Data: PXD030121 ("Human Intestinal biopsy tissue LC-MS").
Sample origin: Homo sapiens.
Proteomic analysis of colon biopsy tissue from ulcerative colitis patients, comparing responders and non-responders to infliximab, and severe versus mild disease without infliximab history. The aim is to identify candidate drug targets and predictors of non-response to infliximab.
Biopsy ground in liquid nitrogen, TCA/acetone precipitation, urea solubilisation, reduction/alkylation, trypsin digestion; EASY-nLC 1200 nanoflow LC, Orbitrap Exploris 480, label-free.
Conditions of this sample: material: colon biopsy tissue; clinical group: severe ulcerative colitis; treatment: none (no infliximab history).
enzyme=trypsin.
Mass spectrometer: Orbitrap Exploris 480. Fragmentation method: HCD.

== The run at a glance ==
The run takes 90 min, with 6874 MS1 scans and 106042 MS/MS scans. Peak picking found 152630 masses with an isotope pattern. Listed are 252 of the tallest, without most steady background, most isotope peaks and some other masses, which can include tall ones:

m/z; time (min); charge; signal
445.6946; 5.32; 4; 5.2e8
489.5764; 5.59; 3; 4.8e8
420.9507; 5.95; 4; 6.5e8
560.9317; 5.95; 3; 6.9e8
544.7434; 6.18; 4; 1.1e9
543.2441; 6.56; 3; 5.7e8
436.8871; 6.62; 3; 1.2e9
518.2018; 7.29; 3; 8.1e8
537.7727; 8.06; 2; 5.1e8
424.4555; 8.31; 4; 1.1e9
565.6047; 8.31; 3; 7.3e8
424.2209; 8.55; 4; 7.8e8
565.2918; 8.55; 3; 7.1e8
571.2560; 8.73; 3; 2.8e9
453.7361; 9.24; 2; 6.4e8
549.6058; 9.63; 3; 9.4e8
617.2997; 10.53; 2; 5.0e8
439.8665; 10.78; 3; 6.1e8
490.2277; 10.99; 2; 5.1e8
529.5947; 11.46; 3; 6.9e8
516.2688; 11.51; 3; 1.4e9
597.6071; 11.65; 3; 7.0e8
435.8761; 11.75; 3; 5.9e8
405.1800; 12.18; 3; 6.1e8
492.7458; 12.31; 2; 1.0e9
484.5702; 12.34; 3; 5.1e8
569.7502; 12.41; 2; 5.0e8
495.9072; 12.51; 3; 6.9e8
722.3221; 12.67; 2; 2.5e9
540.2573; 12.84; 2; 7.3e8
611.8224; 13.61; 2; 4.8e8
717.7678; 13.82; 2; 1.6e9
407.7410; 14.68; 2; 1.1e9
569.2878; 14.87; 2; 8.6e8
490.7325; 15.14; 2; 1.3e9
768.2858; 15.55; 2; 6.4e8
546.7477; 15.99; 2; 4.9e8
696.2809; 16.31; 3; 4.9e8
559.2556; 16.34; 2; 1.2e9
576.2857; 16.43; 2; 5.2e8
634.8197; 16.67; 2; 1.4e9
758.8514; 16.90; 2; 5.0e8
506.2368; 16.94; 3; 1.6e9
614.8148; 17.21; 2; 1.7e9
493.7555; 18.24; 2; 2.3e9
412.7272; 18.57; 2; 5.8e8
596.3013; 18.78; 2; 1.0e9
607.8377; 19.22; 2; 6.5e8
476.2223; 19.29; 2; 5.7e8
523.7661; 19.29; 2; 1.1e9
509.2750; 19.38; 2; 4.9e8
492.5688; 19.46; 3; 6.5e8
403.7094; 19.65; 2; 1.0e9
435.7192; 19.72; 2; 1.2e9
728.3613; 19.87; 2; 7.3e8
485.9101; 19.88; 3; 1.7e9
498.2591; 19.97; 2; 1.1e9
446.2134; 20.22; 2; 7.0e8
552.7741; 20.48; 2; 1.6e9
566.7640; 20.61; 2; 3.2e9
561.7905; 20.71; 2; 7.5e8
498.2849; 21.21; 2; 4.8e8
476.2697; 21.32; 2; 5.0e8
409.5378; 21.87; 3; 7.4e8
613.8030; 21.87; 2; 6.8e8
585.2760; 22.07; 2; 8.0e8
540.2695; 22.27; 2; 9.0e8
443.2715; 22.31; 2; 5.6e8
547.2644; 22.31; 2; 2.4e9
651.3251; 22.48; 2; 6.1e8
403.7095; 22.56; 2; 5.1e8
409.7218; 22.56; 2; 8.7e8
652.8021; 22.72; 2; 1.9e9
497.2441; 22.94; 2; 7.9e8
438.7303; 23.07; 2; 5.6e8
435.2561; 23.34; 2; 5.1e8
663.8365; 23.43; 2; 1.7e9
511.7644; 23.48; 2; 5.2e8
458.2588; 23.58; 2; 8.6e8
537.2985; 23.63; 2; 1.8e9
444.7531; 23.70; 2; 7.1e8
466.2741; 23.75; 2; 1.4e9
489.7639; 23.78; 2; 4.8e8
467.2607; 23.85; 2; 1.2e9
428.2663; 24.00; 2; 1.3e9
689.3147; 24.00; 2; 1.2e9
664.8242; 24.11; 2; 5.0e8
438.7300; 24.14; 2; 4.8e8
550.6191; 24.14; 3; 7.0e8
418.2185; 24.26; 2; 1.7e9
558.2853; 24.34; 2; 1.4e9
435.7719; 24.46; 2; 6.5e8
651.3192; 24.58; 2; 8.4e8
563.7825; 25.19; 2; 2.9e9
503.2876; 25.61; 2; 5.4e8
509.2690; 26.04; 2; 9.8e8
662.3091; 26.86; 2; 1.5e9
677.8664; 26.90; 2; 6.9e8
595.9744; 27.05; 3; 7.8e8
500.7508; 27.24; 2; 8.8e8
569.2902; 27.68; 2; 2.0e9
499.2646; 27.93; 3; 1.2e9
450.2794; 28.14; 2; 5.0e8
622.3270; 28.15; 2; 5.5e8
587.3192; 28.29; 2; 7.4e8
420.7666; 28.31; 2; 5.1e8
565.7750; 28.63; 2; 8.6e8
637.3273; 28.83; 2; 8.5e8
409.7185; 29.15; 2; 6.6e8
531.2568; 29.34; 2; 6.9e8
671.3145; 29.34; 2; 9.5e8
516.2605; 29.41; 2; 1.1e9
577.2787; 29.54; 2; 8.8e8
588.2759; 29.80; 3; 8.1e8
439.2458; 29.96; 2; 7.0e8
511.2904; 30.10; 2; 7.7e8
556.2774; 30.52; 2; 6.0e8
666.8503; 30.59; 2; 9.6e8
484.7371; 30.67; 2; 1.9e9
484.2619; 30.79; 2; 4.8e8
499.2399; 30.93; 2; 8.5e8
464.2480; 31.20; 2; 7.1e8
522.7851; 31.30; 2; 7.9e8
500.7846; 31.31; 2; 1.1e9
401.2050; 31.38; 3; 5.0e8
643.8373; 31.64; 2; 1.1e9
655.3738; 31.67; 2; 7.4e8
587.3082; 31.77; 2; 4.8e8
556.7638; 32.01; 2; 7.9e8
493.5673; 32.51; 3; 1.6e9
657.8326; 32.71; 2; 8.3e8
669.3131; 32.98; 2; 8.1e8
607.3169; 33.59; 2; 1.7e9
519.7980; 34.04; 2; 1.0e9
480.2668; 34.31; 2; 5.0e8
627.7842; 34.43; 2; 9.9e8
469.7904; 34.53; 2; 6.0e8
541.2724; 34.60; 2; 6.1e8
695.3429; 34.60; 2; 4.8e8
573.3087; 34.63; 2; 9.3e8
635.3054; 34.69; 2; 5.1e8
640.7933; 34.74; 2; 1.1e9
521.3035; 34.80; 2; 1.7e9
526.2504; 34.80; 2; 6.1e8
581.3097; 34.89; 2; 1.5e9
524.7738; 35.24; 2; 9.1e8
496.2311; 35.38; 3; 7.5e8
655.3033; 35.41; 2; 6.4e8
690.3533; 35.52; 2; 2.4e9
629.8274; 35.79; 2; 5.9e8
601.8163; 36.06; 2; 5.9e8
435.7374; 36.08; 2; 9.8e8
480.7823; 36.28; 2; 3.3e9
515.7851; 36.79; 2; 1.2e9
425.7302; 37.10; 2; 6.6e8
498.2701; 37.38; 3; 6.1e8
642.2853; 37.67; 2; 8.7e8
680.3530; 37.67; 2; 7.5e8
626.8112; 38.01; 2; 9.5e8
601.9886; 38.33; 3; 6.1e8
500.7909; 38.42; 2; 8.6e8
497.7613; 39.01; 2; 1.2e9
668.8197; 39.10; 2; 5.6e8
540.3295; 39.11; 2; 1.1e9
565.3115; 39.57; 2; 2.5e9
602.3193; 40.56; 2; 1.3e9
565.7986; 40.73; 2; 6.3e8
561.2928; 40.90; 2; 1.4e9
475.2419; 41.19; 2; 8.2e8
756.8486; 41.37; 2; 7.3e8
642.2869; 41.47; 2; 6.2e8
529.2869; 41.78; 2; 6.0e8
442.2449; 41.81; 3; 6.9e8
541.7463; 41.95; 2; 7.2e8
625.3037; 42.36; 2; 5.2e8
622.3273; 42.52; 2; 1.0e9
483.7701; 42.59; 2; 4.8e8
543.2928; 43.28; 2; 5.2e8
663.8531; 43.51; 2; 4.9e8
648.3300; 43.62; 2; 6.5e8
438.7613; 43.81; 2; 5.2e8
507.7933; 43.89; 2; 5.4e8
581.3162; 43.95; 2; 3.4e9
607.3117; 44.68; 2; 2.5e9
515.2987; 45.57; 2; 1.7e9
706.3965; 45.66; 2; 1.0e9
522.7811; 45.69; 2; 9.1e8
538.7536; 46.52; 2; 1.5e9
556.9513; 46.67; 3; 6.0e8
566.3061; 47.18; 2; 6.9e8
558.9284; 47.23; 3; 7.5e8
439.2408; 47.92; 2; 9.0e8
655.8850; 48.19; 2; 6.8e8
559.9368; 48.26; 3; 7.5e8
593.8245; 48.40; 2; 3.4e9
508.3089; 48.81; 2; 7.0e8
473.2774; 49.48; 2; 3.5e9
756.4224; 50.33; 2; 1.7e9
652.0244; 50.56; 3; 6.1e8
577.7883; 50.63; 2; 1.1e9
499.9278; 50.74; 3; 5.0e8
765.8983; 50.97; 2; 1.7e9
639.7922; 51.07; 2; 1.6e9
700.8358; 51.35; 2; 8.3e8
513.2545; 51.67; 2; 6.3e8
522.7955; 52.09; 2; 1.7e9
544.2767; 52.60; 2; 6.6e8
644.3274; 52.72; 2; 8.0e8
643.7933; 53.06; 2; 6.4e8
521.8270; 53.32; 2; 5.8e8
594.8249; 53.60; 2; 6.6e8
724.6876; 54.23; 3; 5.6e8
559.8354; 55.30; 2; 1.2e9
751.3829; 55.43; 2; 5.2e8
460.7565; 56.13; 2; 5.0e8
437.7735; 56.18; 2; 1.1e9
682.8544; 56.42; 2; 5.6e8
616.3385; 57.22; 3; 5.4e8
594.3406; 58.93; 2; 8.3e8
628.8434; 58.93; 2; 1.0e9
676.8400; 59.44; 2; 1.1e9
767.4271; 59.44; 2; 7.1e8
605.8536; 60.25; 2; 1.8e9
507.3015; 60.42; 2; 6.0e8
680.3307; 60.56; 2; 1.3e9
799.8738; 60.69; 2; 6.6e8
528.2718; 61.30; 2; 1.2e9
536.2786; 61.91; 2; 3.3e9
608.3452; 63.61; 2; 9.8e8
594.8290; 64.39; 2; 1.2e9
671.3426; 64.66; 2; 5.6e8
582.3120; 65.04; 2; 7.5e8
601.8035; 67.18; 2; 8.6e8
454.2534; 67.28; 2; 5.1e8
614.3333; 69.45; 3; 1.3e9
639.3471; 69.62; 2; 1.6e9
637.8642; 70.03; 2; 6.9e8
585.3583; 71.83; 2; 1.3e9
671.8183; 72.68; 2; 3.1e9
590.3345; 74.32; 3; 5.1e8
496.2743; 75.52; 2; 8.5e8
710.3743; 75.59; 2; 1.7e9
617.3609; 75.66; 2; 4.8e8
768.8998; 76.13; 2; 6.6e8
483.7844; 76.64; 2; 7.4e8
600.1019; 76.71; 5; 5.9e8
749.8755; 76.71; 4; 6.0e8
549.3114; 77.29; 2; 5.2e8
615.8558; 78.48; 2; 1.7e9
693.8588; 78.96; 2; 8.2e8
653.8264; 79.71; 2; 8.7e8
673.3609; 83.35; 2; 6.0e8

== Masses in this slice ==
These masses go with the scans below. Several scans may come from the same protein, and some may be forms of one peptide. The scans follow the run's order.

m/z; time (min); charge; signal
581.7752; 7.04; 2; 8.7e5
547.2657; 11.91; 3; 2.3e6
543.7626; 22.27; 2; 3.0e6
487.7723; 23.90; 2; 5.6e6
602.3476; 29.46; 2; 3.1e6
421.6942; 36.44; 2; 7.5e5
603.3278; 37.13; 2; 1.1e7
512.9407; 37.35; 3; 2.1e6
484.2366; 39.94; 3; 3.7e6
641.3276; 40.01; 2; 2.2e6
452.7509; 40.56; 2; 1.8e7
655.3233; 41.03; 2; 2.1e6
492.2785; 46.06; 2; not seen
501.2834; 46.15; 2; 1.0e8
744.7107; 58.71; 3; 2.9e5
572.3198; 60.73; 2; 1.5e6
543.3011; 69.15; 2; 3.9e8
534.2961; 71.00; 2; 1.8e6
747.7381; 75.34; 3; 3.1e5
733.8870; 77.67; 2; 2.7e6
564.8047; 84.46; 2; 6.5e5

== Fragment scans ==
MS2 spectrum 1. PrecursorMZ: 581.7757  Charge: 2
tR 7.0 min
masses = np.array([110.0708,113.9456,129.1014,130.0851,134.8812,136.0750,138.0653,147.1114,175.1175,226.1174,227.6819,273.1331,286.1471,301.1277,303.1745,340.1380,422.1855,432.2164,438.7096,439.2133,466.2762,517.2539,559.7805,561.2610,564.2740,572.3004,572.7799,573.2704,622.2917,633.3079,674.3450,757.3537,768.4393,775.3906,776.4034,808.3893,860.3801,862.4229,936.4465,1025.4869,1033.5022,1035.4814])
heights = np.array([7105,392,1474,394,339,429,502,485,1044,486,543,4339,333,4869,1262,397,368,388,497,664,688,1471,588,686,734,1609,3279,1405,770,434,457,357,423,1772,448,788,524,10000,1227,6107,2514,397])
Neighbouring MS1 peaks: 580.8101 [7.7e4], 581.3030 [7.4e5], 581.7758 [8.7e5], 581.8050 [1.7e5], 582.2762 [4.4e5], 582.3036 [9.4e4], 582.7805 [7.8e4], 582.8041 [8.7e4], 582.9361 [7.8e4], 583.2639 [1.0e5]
Possible sequences:
- HYSTLEEQR [almost certain, 99%]
From: Golgin subfamily A member 1 (GOLGA1, Q92805)
Labelled peaks: imm. H 110.07; imm. Y 136.08; y1 175.12; a2 273.13; y2-17 286.15; b2 301.13; y2 303.17; y3 432.22; y4 561.26; y5 674.35; y6 775.39; b7 860.38; y7 862.42; y8 1025.49

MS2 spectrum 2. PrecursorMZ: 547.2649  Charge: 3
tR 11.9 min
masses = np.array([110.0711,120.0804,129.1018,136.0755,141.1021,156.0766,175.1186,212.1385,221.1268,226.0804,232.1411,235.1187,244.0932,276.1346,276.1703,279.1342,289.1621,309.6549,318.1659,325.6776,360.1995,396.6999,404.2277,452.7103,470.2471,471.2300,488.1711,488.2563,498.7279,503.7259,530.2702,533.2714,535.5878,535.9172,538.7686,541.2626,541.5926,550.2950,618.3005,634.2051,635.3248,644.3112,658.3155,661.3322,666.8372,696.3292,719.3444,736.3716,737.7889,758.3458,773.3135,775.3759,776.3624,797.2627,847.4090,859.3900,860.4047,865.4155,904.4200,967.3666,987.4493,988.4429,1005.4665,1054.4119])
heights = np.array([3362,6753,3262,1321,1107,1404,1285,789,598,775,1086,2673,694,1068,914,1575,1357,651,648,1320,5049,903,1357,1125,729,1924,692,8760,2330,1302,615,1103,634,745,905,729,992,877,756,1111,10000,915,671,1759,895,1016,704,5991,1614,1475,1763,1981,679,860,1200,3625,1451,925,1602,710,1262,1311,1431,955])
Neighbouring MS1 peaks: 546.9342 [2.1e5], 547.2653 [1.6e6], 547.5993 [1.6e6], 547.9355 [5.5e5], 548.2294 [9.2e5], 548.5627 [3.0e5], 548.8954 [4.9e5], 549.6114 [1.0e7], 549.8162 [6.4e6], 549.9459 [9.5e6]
Possible sequences:
- KFQEQNETFQANR [almost certain, 99%]
From: Golgin subfamily A member 1 (GOLGA1, Q92805)
Labelled peaks: imm. F 120.08; y1 175.12; int NE-18 226.08; int NE 244.09; int FQ 276.13; b2 276.17; y2 289.16; y5-17^2 309.65; y5^2 318.17; y3 360.20; b3 404.23; b7^2 452.71; y4-18 470.25; y4-17 471.23; y4 488.26; b4 533.27; precursor-18^3 541.26; precursor-17^3 541.59; y5-17 618.30; y5 635.32; b5-17 644.31; b5 661.33; y6-17 719.34; y6 736.37; b6-17 758.35; b6 775.38; y7-18 847.41; y7 865.42; b7 904.42; b8-18 987.45; b8-17 988.44; b8 1005.47

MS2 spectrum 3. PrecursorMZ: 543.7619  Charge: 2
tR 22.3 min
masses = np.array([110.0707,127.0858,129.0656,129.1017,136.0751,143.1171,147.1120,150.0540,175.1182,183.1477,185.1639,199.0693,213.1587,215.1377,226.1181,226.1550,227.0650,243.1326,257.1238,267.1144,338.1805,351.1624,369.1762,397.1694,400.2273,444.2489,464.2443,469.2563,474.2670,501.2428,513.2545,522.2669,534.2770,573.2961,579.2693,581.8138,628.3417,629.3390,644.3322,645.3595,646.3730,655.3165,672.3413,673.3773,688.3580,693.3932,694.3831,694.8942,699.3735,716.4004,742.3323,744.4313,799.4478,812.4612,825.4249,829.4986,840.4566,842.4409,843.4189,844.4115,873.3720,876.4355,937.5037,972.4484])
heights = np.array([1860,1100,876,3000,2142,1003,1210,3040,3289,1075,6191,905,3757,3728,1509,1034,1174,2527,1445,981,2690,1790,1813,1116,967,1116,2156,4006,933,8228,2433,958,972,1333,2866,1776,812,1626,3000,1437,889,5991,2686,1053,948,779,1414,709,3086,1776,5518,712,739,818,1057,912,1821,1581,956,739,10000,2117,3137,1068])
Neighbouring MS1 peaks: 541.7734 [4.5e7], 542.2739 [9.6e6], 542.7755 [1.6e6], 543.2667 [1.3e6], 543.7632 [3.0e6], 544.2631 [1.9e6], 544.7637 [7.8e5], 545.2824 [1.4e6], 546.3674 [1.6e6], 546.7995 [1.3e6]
Possible sequences:
- EDGLK(carb)YYR [highly likely, 90%]
From: Pyruvate dehydrogenase E1 component subunit alpha, somatic form, mitochondrial (PDHA1, P08559)
Labelled peaks: imm. Y 136.08; y1 175.12; b2-18 227.07; y2 338.18; b4-18 397.17; y3 501.24; y4-17 655.32; y4 672.34; y6-17 825.42; y6 842.44

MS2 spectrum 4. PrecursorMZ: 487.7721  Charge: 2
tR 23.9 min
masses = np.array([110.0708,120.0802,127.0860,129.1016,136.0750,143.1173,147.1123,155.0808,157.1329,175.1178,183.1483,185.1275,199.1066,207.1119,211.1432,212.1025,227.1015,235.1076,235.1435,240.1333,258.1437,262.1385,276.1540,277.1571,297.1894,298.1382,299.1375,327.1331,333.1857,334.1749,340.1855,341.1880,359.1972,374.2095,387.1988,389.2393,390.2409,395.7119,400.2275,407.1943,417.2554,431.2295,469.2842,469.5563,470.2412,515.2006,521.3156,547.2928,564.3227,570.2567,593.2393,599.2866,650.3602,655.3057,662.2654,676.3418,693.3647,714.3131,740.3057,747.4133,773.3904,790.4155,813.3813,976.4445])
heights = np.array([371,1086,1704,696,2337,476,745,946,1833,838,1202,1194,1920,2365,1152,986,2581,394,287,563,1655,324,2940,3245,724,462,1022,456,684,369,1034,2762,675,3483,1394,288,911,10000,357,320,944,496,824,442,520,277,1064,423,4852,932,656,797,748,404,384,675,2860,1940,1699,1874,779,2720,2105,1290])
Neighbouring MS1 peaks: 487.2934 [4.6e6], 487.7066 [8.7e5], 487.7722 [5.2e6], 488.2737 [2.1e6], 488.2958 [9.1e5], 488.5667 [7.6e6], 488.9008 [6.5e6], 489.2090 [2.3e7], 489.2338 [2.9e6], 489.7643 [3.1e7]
Possible sequences:
- LAPEFAK(carb)R [highly likely, 90%]
From: Peroxiredoxin-6 (PRDX6, P30041)
Labelled peaks: imm. F 120.08; a2 157.13; y1 175.12; b2 185.13; int APE 298.14; y6-17^2 387.20; y6^2 395.71; y3-17 400.23; y3 417.26; y7^2 431.23; y4-17 547.29; y4 564.32; y5-17 676.34; y5 693.36; y6-17 773.39; y6 790.42

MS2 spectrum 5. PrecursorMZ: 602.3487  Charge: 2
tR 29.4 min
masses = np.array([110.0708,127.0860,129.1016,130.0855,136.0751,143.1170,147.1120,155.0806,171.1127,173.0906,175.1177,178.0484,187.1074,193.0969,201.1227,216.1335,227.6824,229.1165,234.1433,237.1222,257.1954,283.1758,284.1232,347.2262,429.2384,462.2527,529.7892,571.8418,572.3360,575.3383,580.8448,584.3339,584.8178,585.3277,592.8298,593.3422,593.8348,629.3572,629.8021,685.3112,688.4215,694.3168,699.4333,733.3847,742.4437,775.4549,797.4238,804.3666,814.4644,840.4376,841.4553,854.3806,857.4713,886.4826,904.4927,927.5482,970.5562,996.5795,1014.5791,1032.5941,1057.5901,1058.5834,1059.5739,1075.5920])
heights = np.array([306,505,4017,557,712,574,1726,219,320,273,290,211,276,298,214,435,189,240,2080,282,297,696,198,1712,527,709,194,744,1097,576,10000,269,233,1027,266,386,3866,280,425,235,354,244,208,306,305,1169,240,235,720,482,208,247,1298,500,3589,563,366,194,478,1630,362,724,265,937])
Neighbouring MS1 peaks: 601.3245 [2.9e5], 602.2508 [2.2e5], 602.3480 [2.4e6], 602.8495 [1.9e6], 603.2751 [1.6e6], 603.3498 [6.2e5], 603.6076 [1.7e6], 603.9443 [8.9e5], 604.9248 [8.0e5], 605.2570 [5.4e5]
Possible sequences:
- K(carb)KESILDLSK [more likely than not, 80%]
From: U6 snRNA-associated Sm-like protein LSm7 (LSM7, Q9UK45), if the peptide is right
Labelled peaks: y1-18 129.10; y1-17 130.09; y1 147.11; int SI 201.12; y2-18 216.13; int LD 229.12; y2 234.14; b2-17 283.18; y3 347.23; b3 429.24; y4 462.25; y5 575.34; precursor-18^2 593.34; precursor-17^2 593.83; b5 629.36; y6 688.42; b6 742.44; y7 775.45; b7-17 840.44; b7 857.47; y8-18 886.48; y8 904.49; b8 970.56; y9-18 1014.58; y9 1032.59; b9 1057.59

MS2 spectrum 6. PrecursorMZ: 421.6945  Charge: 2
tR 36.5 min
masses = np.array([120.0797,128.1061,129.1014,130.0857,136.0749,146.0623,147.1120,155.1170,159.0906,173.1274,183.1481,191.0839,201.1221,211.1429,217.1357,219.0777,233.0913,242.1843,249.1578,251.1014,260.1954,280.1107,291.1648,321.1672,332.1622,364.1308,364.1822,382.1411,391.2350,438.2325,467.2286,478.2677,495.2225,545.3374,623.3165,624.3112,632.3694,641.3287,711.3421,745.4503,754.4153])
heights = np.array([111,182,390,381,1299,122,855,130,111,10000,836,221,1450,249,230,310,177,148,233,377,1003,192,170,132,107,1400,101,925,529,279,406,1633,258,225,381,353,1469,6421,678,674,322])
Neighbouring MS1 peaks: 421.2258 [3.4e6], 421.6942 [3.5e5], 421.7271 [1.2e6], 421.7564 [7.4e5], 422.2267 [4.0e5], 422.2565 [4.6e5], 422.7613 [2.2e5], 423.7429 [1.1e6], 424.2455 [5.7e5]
Possible sequences:
- MSWFGSK [highly likely, 90%]
From: Golgin subfamily A member 1 (GOLGA1, Q92805)
Labelled peaks: imm. F 120.08; y1-18 129.10; y1-17 130.09; y1 147.11; imm. W 159.09; a2 191.08; b2 219.08; y3 291.16; y4 438.23; y5 624.31; y6 711.34

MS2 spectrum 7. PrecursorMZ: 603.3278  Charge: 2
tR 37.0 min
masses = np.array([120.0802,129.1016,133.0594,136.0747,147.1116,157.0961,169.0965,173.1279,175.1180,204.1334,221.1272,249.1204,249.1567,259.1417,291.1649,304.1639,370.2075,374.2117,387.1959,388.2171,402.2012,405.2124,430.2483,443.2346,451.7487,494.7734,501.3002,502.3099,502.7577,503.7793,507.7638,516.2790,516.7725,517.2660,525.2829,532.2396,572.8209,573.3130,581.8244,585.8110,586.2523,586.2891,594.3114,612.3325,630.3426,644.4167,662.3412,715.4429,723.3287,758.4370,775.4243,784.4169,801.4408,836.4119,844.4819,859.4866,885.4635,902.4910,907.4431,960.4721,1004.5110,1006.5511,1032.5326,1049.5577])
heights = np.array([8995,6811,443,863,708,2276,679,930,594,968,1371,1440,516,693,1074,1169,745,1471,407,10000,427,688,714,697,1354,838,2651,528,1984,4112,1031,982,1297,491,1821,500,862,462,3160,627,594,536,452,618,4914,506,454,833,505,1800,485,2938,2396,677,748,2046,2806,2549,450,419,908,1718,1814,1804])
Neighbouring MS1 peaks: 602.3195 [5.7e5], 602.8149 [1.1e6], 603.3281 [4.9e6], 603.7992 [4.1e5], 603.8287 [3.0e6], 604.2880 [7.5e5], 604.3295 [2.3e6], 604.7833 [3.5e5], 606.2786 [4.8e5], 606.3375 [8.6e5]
Possible sequences:
- GVFTK(carb)ELPSGK [highly likely, 90%]
From: Peroxiredoxin-6 (PRDX6, P30041)
Labelled peaks: imm. F 120.08; a2 129.10; y1 147.11; b2 157.10; y2 204.13; int FT-28 221.13; int FT 249.12; y3 291.16; b3 304.16; y4-18 370.21; y4 388.22; b4 405.21; y8-17^2 443.23; y8^2 451.75; y5 501.30; y9-18^2 516.28; y9-17^2 516.77; y9^2 525.28; y6-18 612.33; y6 630.34; y7-17 784.42; y7 801.44; y8-17 885.46; y8 902.49; y9-17 1032.53; y9 1049.56

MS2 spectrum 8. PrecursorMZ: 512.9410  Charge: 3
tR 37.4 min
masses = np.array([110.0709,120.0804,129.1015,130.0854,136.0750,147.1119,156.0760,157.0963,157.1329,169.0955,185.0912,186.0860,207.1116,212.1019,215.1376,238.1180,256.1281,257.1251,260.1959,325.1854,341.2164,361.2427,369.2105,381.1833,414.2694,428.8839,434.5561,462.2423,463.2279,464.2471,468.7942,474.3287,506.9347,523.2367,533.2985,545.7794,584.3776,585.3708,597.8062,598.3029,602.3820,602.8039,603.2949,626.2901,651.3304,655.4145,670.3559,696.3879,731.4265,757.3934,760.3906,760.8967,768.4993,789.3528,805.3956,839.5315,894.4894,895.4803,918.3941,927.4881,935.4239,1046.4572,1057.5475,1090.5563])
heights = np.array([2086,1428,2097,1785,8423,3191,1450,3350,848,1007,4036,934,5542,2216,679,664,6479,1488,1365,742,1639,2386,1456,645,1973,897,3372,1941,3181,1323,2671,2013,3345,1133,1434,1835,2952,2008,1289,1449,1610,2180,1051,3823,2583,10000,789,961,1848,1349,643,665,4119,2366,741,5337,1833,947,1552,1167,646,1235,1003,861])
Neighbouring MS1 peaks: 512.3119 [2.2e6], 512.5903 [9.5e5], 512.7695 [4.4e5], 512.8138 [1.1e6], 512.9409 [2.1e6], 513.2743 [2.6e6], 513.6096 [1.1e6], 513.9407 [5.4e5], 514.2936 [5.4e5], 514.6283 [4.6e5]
Possible sequences:
- QTIHYYEQITLK [highly likely, 90%]
From: CMP-N-acetylneuraminate-beta-galactosamide-alpha-2,3-sialyltransferase 4 (ST3GAL4, Q11206)
Labelled peaks: imm. H 110.07; y1-18 129.10; y1-17 130.09; imm. Y 136.08; y1 147.11; b2-18 212.10; int TI 215.14; y2 260.20; b3-18 325.19; y3 361.24; b4-18 462.24; b4-17 463.23; y4 474.33; precursor-18^3 506.93; b8-18^2 523.24; y5-18 584.38; y9^2 597.81; y9^2 M+1 598.30; y5 602.38; b5-17 626.29; y6 731.43; b6-17 789.35; y7 894.49; b7-17 918.39; b7 935.42; b8-17 1046.46; y8 1057.55
Probable co-eluting peptide: SPAIAAVGPIK, charge 2, m/z 512.31; its peaks: b2 185.09; b3 256.13; b4 369.21; y4 414.27; y7 655.41; y8 768.50; y9 839.53

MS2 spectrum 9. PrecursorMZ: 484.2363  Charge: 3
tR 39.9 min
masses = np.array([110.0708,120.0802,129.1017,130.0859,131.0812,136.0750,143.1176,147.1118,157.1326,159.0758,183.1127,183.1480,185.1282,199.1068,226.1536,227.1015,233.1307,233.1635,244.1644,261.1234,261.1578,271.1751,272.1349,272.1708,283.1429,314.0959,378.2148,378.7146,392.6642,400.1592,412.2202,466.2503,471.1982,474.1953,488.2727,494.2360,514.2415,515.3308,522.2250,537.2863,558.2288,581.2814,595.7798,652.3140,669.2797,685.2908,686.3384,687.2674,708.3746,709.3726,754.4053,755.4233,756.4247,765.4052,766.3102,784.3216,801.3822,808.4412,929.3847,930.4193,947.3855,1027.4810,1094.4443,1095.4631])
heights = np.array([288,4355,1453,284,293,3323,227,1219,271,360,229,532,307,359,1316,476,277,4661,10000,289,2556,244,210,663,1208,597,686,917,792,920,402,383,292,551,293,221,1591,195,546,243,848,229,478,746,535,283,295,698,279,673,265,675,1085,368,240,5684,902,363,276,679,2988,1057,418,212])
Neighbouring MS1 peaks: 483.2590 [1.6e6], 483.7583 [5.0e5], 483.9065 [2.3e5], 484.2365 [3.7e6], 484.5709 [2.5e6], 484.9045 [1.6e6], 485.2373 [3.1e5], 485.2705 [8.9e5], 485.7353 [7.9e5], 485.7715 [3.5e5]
Possible sequences:
- LFYPESAHFDPK [almost certain, 99%]
From: CMP-N-acetylneuraminate-beta-galactosamide-alpha-2,3-sialyltransferase 4 (ST3GAL4, Q11206)
Labelled peaks: imm. H 110.07; imm. F 120.08; y1-18 129.10; y1-17 130.09; int SA-28 131.08; imm. Y 136.08; y1 147.11; int SA 159.08; int PE-28 199.11; y2-18 226.15; int PE 227.10; a2 233.16; y2 244.16; int YP 261.12; b2 261.16; int HFD 400.16; int AHFD 471.20; y9^2 514.24; int PESAH 522.23; y10^2 595.78; y7 801.38; y8 930.42; y9 1027.48

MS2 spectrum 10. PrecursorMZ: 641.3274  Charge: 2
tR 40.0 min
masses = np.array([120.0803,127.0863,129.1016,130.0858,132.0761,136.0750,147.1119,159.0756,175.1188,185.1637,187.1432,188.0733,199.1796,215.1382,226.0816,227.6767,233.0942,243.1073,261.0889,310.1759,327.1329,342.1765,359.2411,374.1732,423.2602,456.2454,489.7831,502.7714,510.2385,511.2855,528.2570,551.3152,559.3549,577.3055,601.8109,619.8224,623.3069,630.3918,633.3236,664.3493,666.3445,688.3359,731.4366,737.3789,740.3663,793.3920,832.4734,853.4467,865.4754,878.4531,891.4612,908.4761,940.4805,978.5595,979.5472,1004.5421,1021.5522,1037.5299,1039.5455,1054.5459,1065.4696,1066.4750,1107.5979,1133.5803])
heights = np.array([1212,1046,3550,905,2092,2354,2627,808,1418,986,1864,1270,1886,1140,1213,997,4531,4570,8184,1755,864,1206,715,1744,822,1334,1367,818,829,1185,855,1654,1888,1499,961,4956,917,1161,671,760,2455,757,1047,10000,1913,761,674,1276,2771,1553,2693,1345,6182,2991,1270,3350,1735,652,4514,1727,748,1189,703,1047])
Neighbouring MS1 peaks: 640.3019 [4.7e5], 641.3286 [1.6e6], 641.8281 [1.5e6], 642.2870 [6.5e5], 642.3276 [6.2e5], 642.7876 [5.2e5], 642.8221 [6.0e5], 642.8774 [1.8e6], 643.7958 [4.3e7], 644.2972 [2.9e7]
Possible sequences:
- MELK(carb)ADQLYK [highly likely, 90%]
From: Pyruvate dehydrogenase E1 component subunit alpha, somatic form, mitochondrial (PDHA1, P08559) (or a close relative)
Labelled peaks: y1-18 129.10; y1-17 130.09; imm. Y 136.08; y1 147.11; a2 233.09; b2 261.09; y2 310.18; b3 374.17; y3 423.26; y8-17^2 502.77; y8^2 511.29; y4 551.32; y5 666.34; y6 737.38; y7-17 891.46; y7 908.48; y8-17 1004.54; y8 1021.55; y9-17 1133.58

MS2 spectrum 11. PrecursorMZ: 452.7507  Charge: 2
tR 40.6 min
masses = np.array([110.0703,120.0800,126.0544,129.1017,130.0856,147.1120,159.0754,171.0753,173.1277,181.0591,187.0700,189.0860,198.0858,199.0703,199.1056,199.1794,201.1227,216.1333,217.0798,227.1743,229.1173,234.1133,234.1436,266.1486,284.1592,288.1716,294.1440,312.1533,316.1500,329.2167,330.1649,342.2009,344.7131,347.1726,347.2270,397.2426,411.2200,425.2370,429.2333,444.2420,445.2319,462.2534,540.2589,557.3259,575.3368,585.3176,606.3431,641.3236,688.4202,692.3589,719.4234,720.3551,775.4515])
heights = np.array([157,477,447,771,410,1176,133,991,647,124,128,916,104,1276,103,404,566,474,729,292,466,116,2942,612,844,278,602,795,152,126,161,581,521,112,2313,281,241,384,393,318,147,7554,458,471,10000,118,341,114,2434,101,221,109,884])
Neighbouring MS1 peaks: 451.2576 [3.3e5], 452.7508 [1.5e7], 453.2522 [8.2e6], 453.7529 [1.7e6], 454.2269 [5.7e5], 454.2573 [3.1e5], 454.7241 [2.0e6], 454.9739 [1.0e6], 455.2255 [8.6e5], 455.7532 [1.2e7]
Possible sequences:
- ESILDLSK [almost certain, 99%]
From: U6 snRNA-associated Sm-like protein LSm7 (LSM7, Q9UK45)
Labelled peaks: y1-18 129.10; y1-17 130.09; y1 147.11; int SI-28 173.13; a2 189.09; b2-18 199.07; int IL-28 199.18; int SI 201.12; y2-18 216.13; b2 217.08; int IL 227.17; int LD 229.12; y2 234.14; y5^2 288.17; b3-18 312.15; int DLS 316.15; y3-18 329.22; b3 330.16; int ILD 342.20; y6^2 344.71; y3 347.23; b4-18 425.24; int SILD 429.23; precursor-17^2 444.24; y4 462.25; b5-18 540.26; y5-18 557.33; y5 575.34; y6 688.42; y7 775.45

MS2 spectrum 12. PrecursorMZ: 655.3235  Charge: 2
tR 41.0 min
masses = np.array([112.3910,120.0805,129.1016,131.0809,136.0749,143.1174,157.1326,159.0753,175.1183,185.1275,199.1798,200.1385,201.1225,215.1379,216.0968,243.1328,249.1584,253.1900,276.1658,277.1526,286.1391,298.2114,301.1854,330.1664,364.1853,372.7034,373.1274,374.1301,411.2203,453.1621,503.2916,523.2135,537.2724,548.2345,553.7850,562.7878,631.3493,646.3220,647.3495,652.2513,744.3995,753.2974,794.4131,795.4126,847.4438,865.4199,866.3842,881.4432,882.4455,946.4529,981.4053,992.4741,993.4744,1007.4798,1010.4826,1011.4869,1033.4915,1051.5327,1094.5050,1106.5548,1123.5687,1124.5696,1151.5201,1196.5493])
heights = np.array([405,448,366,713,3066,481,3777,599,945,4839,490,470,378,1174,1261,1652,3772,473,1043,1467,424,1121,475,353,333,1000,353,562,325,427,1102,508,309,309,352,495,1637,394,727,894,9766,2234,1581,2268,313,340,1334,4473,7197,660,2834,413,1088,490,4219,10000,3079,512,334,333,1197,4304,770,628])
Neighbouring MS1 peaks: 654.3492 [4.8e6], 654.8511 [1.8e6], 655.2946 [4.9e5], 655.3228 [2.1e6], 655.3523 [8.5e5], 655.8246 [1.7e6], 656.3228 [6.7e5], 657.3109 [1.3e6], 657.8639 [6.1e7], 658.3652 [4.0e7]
Possible sequences:
- IYSSDPPFEVR [almost certain, 99%]
From: Pyruvate dehydrogenase E1 component subunit alpha, somatic form, mitochondrial (PDHA1, P08559)
Labelled peaks: imm. F 120.08; imm. Y 136.07; y1 175.12; a2 249.16; b2 277.15; b3 364.19; y6^2 372.70; int YSSD 453.16; b5-18 548.23; precursor-18^2 646.32; y5 647.35; y6 744.40; y8 946.45; y9 1033.49; y10 1196.55

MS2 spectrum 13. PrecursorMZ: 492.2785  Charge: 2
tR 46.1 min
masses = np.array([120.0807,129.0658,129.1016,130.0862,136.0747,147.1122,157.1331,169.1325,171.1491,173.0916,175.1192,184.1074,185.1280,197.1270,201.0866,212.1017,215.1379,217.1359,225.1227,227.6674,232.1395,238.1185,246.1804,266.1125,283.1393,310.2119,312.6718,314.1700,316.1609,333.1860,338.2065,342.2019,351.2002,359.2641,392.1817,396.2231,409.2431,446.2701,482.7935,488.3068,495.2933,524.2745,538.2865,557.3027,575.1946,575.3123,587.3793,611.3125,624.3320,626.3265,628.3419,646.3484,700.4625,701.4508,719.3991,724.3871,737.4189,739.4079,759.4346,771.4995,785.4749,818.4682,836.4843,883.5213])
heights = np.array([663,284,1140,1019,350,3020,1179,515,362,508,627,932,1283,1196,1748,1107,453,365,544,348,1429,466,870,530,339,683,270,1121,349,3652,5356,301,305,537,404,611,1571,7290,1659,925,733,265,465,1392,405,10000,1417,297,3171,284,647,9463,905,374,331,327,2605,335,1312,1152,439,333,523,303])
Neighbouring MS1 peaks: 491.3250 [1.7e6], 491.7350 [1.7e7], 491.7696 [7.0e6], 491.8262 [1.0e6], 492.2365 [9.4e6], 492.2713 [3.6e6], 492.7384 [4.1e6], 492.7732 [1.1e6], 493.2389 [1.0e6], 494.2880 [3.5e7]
Possible sequences:
- (pyro)-EILAELTGR [more likely than not, 75%]
From: Pyruvate dehydrogenase E1 component subunit alpha, somatic form, mitochondrial (PDHA1, P08559), if the peptide is right
Labelled peaks: int LA-28 157.13; int AE-28 173.09; y1 175.12; int LA 185.13; a2 197.13; int AE 201.09; int LT 215.14; b2 225.12; y2 232.14; a3 310.21; int LAE 314.17; y3-17 316.16; y3 333.19; b3 338.21; b4 409.24; y4 446.27; b5 538.29; y5-18 557.30; y5 575.31; y6-18 628.34; y6 646.35; y7 759.43

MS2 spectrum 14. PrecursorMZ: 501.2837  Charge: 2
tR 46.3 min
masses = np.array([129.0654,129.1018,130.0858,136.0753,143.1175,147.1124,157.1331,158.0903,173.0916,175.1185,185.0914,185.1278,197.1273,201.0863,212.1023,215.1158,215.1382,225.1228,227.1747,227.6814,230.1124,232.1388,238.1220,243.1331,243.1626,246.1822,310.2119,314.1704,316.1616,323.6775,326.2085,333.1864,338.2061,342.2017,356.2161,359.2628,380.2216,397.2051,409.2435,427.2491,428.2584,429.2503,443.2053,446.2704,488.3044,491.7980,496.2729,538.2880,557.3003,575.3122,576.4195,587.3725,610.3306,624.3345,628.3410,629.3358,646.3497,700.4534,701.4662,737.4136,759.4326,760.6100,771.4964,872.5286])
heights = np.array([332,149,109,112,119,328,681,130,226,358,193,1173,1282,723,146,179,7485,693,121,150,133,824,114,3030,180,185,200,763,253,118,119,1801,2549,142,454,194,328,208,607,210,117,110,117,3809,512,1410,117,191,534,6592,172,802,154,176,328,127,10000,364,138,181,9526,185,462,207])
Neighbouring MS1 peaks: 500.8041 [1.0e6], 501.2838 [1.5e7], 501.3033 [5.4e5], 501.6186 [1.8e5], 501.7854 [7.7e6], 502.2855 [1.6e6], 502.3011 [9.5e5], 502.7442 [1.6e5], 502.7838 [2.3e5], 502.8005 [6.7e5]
Possible sequences:
- EILAELTGR [almost certain, 99%]
From: Pyruvate dehydrogenase E1 component subunit alpha, somatic form, mitochondrial (PDHA1, P08559)
Labelled peaks: int LA-28 157.13; y1-17 158.09; int AE-28 173.09; y1 175.12; int LA 185.13; int AE 201.09; y2-17 215.12; a2 215.14; b2-18 225.12; int IL 227.17; y2 232.14; b2 243.13; int LAE 314.17; y3-17 316.16; y6^2 323.68; y3 333.19; b3-18 338.21; b3 356.22; y7^2 380.22; b4-18 409.24; b4 427.25; y4-18 428.26; y4 446.27; b5-18 538.29; y5-18 557.30; y5 575.31; y6-18 628.34; y6 646.35; y7 759.43

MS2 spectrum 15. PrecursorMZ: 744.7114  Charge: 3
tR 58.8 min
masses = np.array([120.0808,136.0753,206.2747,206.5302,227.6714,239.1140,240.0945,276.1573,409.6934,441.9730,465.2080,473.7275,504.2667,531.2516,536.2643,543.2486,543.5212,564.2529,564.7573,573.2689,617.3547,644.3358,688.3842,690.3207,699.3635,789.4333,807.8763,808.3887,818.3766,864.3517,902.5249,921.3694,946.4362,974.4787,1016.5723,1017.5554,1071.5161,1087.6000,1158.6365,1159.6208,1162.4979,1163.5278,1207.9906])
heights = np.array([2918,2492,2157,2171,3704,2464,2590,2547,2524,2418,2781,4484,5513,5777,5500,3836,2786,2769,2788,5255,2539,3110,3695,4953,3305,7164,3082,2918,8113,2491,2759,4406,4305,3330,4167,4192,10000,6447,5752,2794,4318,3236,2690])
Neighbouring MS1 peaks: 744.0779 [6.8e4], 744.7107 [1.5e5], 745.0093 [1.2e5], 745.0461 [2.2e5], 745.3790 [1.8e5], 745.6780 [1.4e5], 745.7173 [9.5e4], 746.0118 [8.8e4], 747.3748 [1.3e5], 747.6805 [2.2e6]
Possible sequences:
- QREEFQQQAANLTAIIDEK [almost certain, 99%]
From: Golgin subfamily A member 1 (GOLGA1, Q92805)
Labelled peaks: imm. F 120.08; y2 276.16; b6^2 409.69; b7-17^2 465.21; b7^2 473.73; y4 504.27; b4 543.25; b9-17^2 564.76; b9^2 573.27; y5 617.35; y6 688.38; b5 690.32; y13-17^2 699.36; y7 789.43; b14^2 808.39; b6 818.38; y8 902.52; b7 946.44; y17^2 974.48; y9 1016.57; y10 1087.60; y11 1158.64

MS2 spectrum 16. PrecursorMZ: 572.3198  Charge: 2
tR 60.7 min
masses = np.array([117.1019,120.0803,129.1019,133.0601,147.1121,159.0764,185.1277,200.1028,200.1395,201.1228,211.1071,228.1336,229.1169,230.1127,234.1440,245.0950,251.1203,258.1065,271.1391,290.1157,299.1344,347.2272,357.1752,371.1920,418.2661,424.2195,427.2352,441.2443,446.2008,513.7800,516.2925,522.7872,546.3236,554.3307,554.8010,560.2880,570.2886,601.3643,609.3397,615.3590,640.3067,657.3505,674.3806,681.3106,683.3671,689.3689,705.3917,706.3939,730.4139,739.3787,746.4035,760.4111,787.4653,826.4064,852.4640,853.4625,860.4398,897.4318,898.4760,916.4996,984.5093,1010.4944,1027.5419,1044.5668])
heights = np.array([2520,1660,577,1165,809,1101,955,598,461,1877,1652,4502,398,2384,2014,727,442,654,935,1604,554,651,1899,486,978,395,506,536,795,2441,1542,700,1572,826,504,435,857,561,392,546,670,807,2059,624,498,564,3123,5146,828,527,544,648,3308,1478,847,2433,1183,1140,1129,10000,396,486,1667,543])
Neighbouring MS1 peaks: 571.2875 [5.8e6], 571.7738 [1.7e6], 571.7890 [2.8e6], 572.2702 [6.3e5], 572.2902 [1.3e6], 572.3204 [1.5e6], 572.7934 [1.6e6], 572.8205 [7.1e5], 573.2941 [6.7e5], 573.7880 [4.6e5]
Possible sequences:
- VQELVSALER [highly likely, 90%]
From: Colorectal mutant cancer protein (MCC, P23508)
Labelled peaks: a2 200.14; b2-17 211.11; b2 228.13; b3 357.18; int QEL 371.19; y9-18^2 513.78; y9^2 522.79; y6-17 657.35; y6 674.38; y7 787.47; y8 916.50; y9-17 1027.54; y9 1044.57

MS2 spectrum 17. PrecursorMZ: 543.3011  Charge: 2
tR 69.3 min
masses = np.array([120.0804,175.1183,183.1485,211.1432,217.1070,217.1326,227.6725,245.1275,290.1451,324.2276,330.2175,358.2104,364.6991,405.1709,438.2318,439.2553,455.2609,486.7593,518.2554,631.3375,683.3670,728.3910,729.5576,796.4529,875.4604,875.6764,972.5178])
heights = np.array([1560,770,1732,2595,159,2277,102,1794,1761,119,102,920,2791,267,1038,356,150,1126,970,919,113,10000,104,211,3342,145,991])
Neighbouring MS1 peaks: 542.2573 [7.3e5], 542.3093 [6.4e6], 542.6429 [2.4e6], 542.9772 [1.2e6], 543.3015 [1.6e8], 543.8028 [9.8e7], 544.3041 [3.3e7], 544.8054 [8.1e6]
Possible sequences:
- LPFPIIDDR [almost certain, 99%]
From: Peroxiredoxin-6 (PRDX6, P30041)
Labelled peaks: imm. F 120.08; y1 175.12; a2 183.15; b2 211.14; int PF-28 217.13; int PF 245.13; y2 290.15; int PII 324.23; a3 330.22; b3 358.21; y6^2 364.70; y3 405.17; y7^2 438.23; int PIID 439.26; b4 455.26; y8^2 486.76; y4 518.26; y5 631.34; y6 728.39; b7 796.45; y7 875.46; y8 972.52

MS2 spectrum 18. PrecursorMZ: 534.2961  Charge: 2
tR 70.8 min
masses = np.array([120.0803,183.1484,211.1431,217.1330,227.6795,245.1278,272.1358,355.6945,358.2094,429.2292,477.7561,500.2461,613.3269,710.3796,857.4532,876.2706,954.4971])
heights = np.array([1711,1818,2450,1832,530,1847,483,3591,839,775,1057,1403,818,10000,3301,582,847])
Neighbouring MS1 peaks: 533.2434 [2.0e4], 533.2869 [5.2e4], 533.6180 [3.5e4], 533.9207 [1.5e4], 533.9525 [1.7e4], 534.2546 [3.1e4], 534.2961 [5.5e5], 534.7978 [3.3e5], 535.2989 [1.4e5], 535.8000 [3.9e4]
Against scan 17, this peptide measures about 18.01 Da lighter. Shared peaks include scan 17's b2 and b3. Shifted by that mass, divided by the ion's charge: scan 17's y2 to 272.14, y4 to 500.25, y5 to 613.33, y6 to 710.38, y6^2 to 355.69.
Possible sequences:
- LPFPIIDD(-h2o)R [more likely than not, 80%]
- LPFPIID(-h2o)DR [less likely, 5%]
These differ only in where the modification sits.
From: Peroxiredoxin-6 (PRDX6, P30041)
Labelled peaks under the best match: imm. F 120.08; a2 183.15; b2 211.14; int PF-28 217.13; int PF 245.13; y2 272.14; y6^2 355.69; b3 358.21; y7^2 429.23; y8^2 477.76; y4 500.25; y5 613.33; y6 710.38; y7 857.45; y8 954.50

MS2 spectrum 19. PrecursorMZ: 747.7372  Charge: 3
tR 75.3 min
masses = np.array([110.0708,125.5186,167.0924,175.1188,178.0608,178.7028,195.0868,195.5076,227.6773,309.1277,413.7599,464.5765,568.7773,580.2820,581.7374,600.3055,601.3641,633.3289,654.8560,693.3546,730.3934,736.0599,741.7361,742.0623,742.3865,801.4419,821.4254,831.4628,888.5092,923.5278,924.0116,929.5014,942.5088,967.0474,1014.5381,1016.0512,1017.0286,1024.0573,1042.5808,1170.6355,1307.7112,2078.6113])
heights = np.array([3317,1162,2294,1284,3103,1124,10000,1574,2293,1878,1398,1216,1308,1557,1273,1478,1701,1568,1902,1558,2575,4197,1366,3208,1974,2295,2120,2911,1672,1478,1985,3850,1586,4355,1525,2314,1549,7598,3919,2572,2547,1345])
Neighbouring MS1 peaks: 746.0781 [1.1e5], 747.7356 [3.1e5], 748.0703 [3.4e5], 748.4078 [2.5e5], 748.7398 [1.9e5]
Possible sequences:
- GHNSALLQIHQLQAELEALR [almost certain, 99%]
From: Golgin subfamily A member 1 (GOLGA1, Q92805)
Labelled peaks: imm. H 110.07; a2 167.09; y1 175.12; b2 195.09; b3 309.13; b6 580.28; y5 601.36; b7 693.35; precursor-18^3 741.74; precursor-17^3 742.06; y7 801.44; b8 821.43; y14^2 831.46; y16^2 923.53; y8 929.50; y17^2 967.05; y18^2 1024.06; y9 1042.58; y10 1170.64; y11 1307.71

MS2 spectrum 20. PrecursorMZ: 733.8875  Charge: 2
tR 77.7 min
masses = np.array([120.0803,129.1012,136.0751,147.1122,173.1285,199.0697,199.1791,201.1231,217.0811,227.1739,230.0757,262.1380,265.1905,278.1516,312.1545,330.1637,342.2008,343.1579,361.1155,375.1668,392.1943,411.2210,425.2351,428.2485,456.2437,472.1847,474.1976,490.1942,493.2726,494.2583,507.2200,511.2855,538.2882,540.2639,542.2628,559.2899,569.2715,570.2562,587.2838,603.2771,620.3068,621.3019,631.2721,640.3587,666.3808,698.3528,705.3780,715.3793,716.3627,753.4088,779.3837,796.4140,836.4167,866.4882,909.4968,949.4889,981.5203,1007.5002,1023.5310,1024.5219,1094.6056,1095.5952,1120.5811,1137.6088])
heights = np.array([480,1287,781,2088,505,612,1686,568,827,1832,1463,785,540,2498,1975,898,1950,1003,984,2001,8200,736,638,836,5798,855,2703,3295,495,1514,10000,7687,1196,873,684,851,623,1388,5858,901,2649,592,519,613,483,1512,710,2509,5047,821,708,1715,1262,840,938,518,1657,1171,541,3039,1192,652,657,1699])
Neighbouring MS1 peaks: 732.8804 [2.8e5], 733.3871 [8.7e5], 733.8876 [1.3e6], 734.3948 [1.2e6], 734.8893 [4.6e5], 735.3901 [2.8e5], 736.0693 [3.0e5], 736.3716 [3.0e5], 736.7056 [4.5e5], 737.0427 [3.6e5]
Compared with scan 11, this peptide measures about 562.27 Da heavier. Recurring here: that scan's b2, b3 and y1. Shifted by that mass: scan 11's y2 to 796.41 (y6 here), y3 to 909.50 (y7 here), y4 to 1024.52 (y8 here), y5 to 1137.61 (y9 here).
Possible sequences:
- ESILDLSK(carb)YIDK [highly likely, 85%]
From: U6 snRNA-associated Sm-like protein LSm7 (LSM7, Q9UK45)
Labelled peaks: y1-18 129.10; imm. Y 136.08; y1 147.11; b2-18 199.07; b2 217.08; y2 262.14; b3-18 312.15; b3 330.16; int ILD 342.20; b4-18 425.24; b8-18^2 456.24; y4 538.29; b5-18 540.26; y6-17 779.38; y6 796.41; y7 909.50; y8-17 1007.50; y8 1024.52; y9-17 1120.58; y9 1137.61

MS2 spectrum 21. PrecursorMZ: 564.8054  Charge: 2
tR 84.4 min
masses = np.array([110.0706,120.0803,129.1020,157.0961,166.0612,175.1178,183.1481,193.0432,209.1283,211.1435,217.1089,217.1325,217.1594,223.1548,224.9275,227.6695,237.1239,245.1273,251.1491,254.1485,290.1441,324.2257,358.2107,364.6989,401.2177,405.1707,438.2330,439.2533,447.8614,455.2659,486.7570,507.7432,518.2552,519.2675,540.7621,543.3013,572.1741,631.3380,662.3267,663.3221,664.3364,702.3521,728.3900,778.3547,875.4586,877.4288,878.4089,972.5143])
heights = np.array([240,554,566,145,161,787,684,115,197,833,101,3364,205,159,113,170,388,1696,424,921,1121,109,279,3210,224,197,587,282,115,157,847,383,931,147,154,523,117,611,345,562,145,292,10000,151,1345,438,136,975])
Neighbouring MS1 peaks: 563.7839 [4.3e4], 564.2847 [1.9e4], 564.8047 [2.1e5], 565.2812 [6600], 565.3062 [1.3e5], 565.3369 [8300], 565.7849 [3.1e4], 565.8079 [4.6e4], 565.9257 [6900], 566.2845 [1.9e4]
Against scan 17, this peptide measures about 43.01 Da heavier. Recurring here: scan 17's y4, y5, y6, y6^2, y7, y7^2, y8 and y8^2. Moved by the same mass: scan 17's b2 to 254.15, b3 to 401.22.
Possible sequences:
- (carb)-LPFPIIDDR [highly likely, 85%]
From: Peroxiredoxin-6 (PRDX6, P30041)
Labelled peaks: imm. F 120.08; a1 129.10; b1 157.10; y1 175.12; int PI-28 183.15; int PI 211.14; int PF-28 217.13; int PF 245.13; b2 254.15; y2 290.14; int PII 324.23; int FPI 358.21; y6^2 364.70; b3 401.22; y3 405.17; y7^2 438.23; int PIID 439.25; int PFPI 455.27; y8^2 486.76; y4 518.26; y5 631.34; y6 728.39; y7 875.46; y8 972.51

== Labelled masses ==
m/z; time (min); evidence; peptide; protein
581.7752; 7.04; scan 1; HYSTLEEQR; GOLGA1
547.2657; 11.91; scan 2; KFQEQNETFQANR; GOLGA1
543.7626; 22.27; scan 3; EDGLK(carb)YYR; PDHA1
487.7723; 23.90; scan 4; LAPEFAK(carb)R; PRDX6
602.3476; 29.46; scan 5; K(carb)KESILDLSK (uncertain); LSM7, if the peptide is right
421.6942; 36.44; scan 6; MSWFGSK; GOLGA1
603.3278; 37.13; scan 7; GVFTK(carb)ELPSGK; PRDX6
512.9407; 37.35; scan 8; QTIHYYEQITLK; ST3GAL4
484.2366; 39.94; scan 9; LFYPESAHFDPK; ST3GAL4
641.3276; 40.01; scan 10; MELK(carb)ADQLYK; PDHA1 (or a close relative)
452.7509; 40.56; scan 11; ESILDLSK; LSM7
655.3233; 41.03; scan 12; IYSSDPPFEVR; PDHA1
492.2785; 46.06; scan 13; (pyro)-EILAELTGR (uncertain); PDHA1, if the peptide is right
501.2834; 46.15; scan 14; EILAELTGR; PDHA1
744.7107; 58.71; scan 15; QREEFQQQAANLTAIIDEK; GOLGA1
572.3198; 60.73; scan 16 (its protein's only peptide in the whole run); VQELVSALER; MCC (rests on one peptide)
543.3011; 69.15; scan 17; LPFPIIDDR; PRDX6
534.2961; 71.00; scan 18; LPFPIIDD(-h2o)R (site uncertain); PRDX6
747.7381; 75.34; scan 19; GHNSALLQIHQLQAELEALR; GOLGA1
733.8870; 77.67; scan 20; ESILDLSK(carb)YIDK; LSM7
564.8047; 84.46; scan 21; (carb)-LPFPIIDDR; PRDX6

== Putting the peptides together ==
- Scans 1, 2, 6, 15 and 19: 5 peptides of Golgin subfamily A member 1 (GOLGA1, Q92805). These scans cover residues 105-117, 236-244, 492-510, 534-553 and 742-748 of its 767 residues.
- Scans 3, 10, 12 and 14: 4 peptides of Pyruvate dehydrogenase E1 component subunit alpha, somatic form, mitochondrial (PDHA1, P08559). These scans cover residues 59-66, 74-83, 133-141 and 368-378 of its 390 residues. 1 of the peptides could also come from a close relative. Scan 13 may belong here too.
- Scans 4, 7, 17, 18 and 21: 3 peptides of Peroxiredoxin-6 (PRDX6, P30041). These scans cover residues 57-64, 98-106 and 205-215 of its 224 residues.
- Scans 8 and 9: 2 peptides of CMP-N-acetylneuraminate-beta-galactosamide-alpha-2,3-sialyltransferase 4 (ST3GAL4, Q11206). These scans cover residues 167-178 and 291-302 of its 333 residues.
- Scans 11 and 20: 2 peptides of U6 snRNA-associated Sm-like protein LSm7 (LSM7, Q9UK45). These scans cover residues 10-21 of its 103 residues. Scan 5 may belong here too.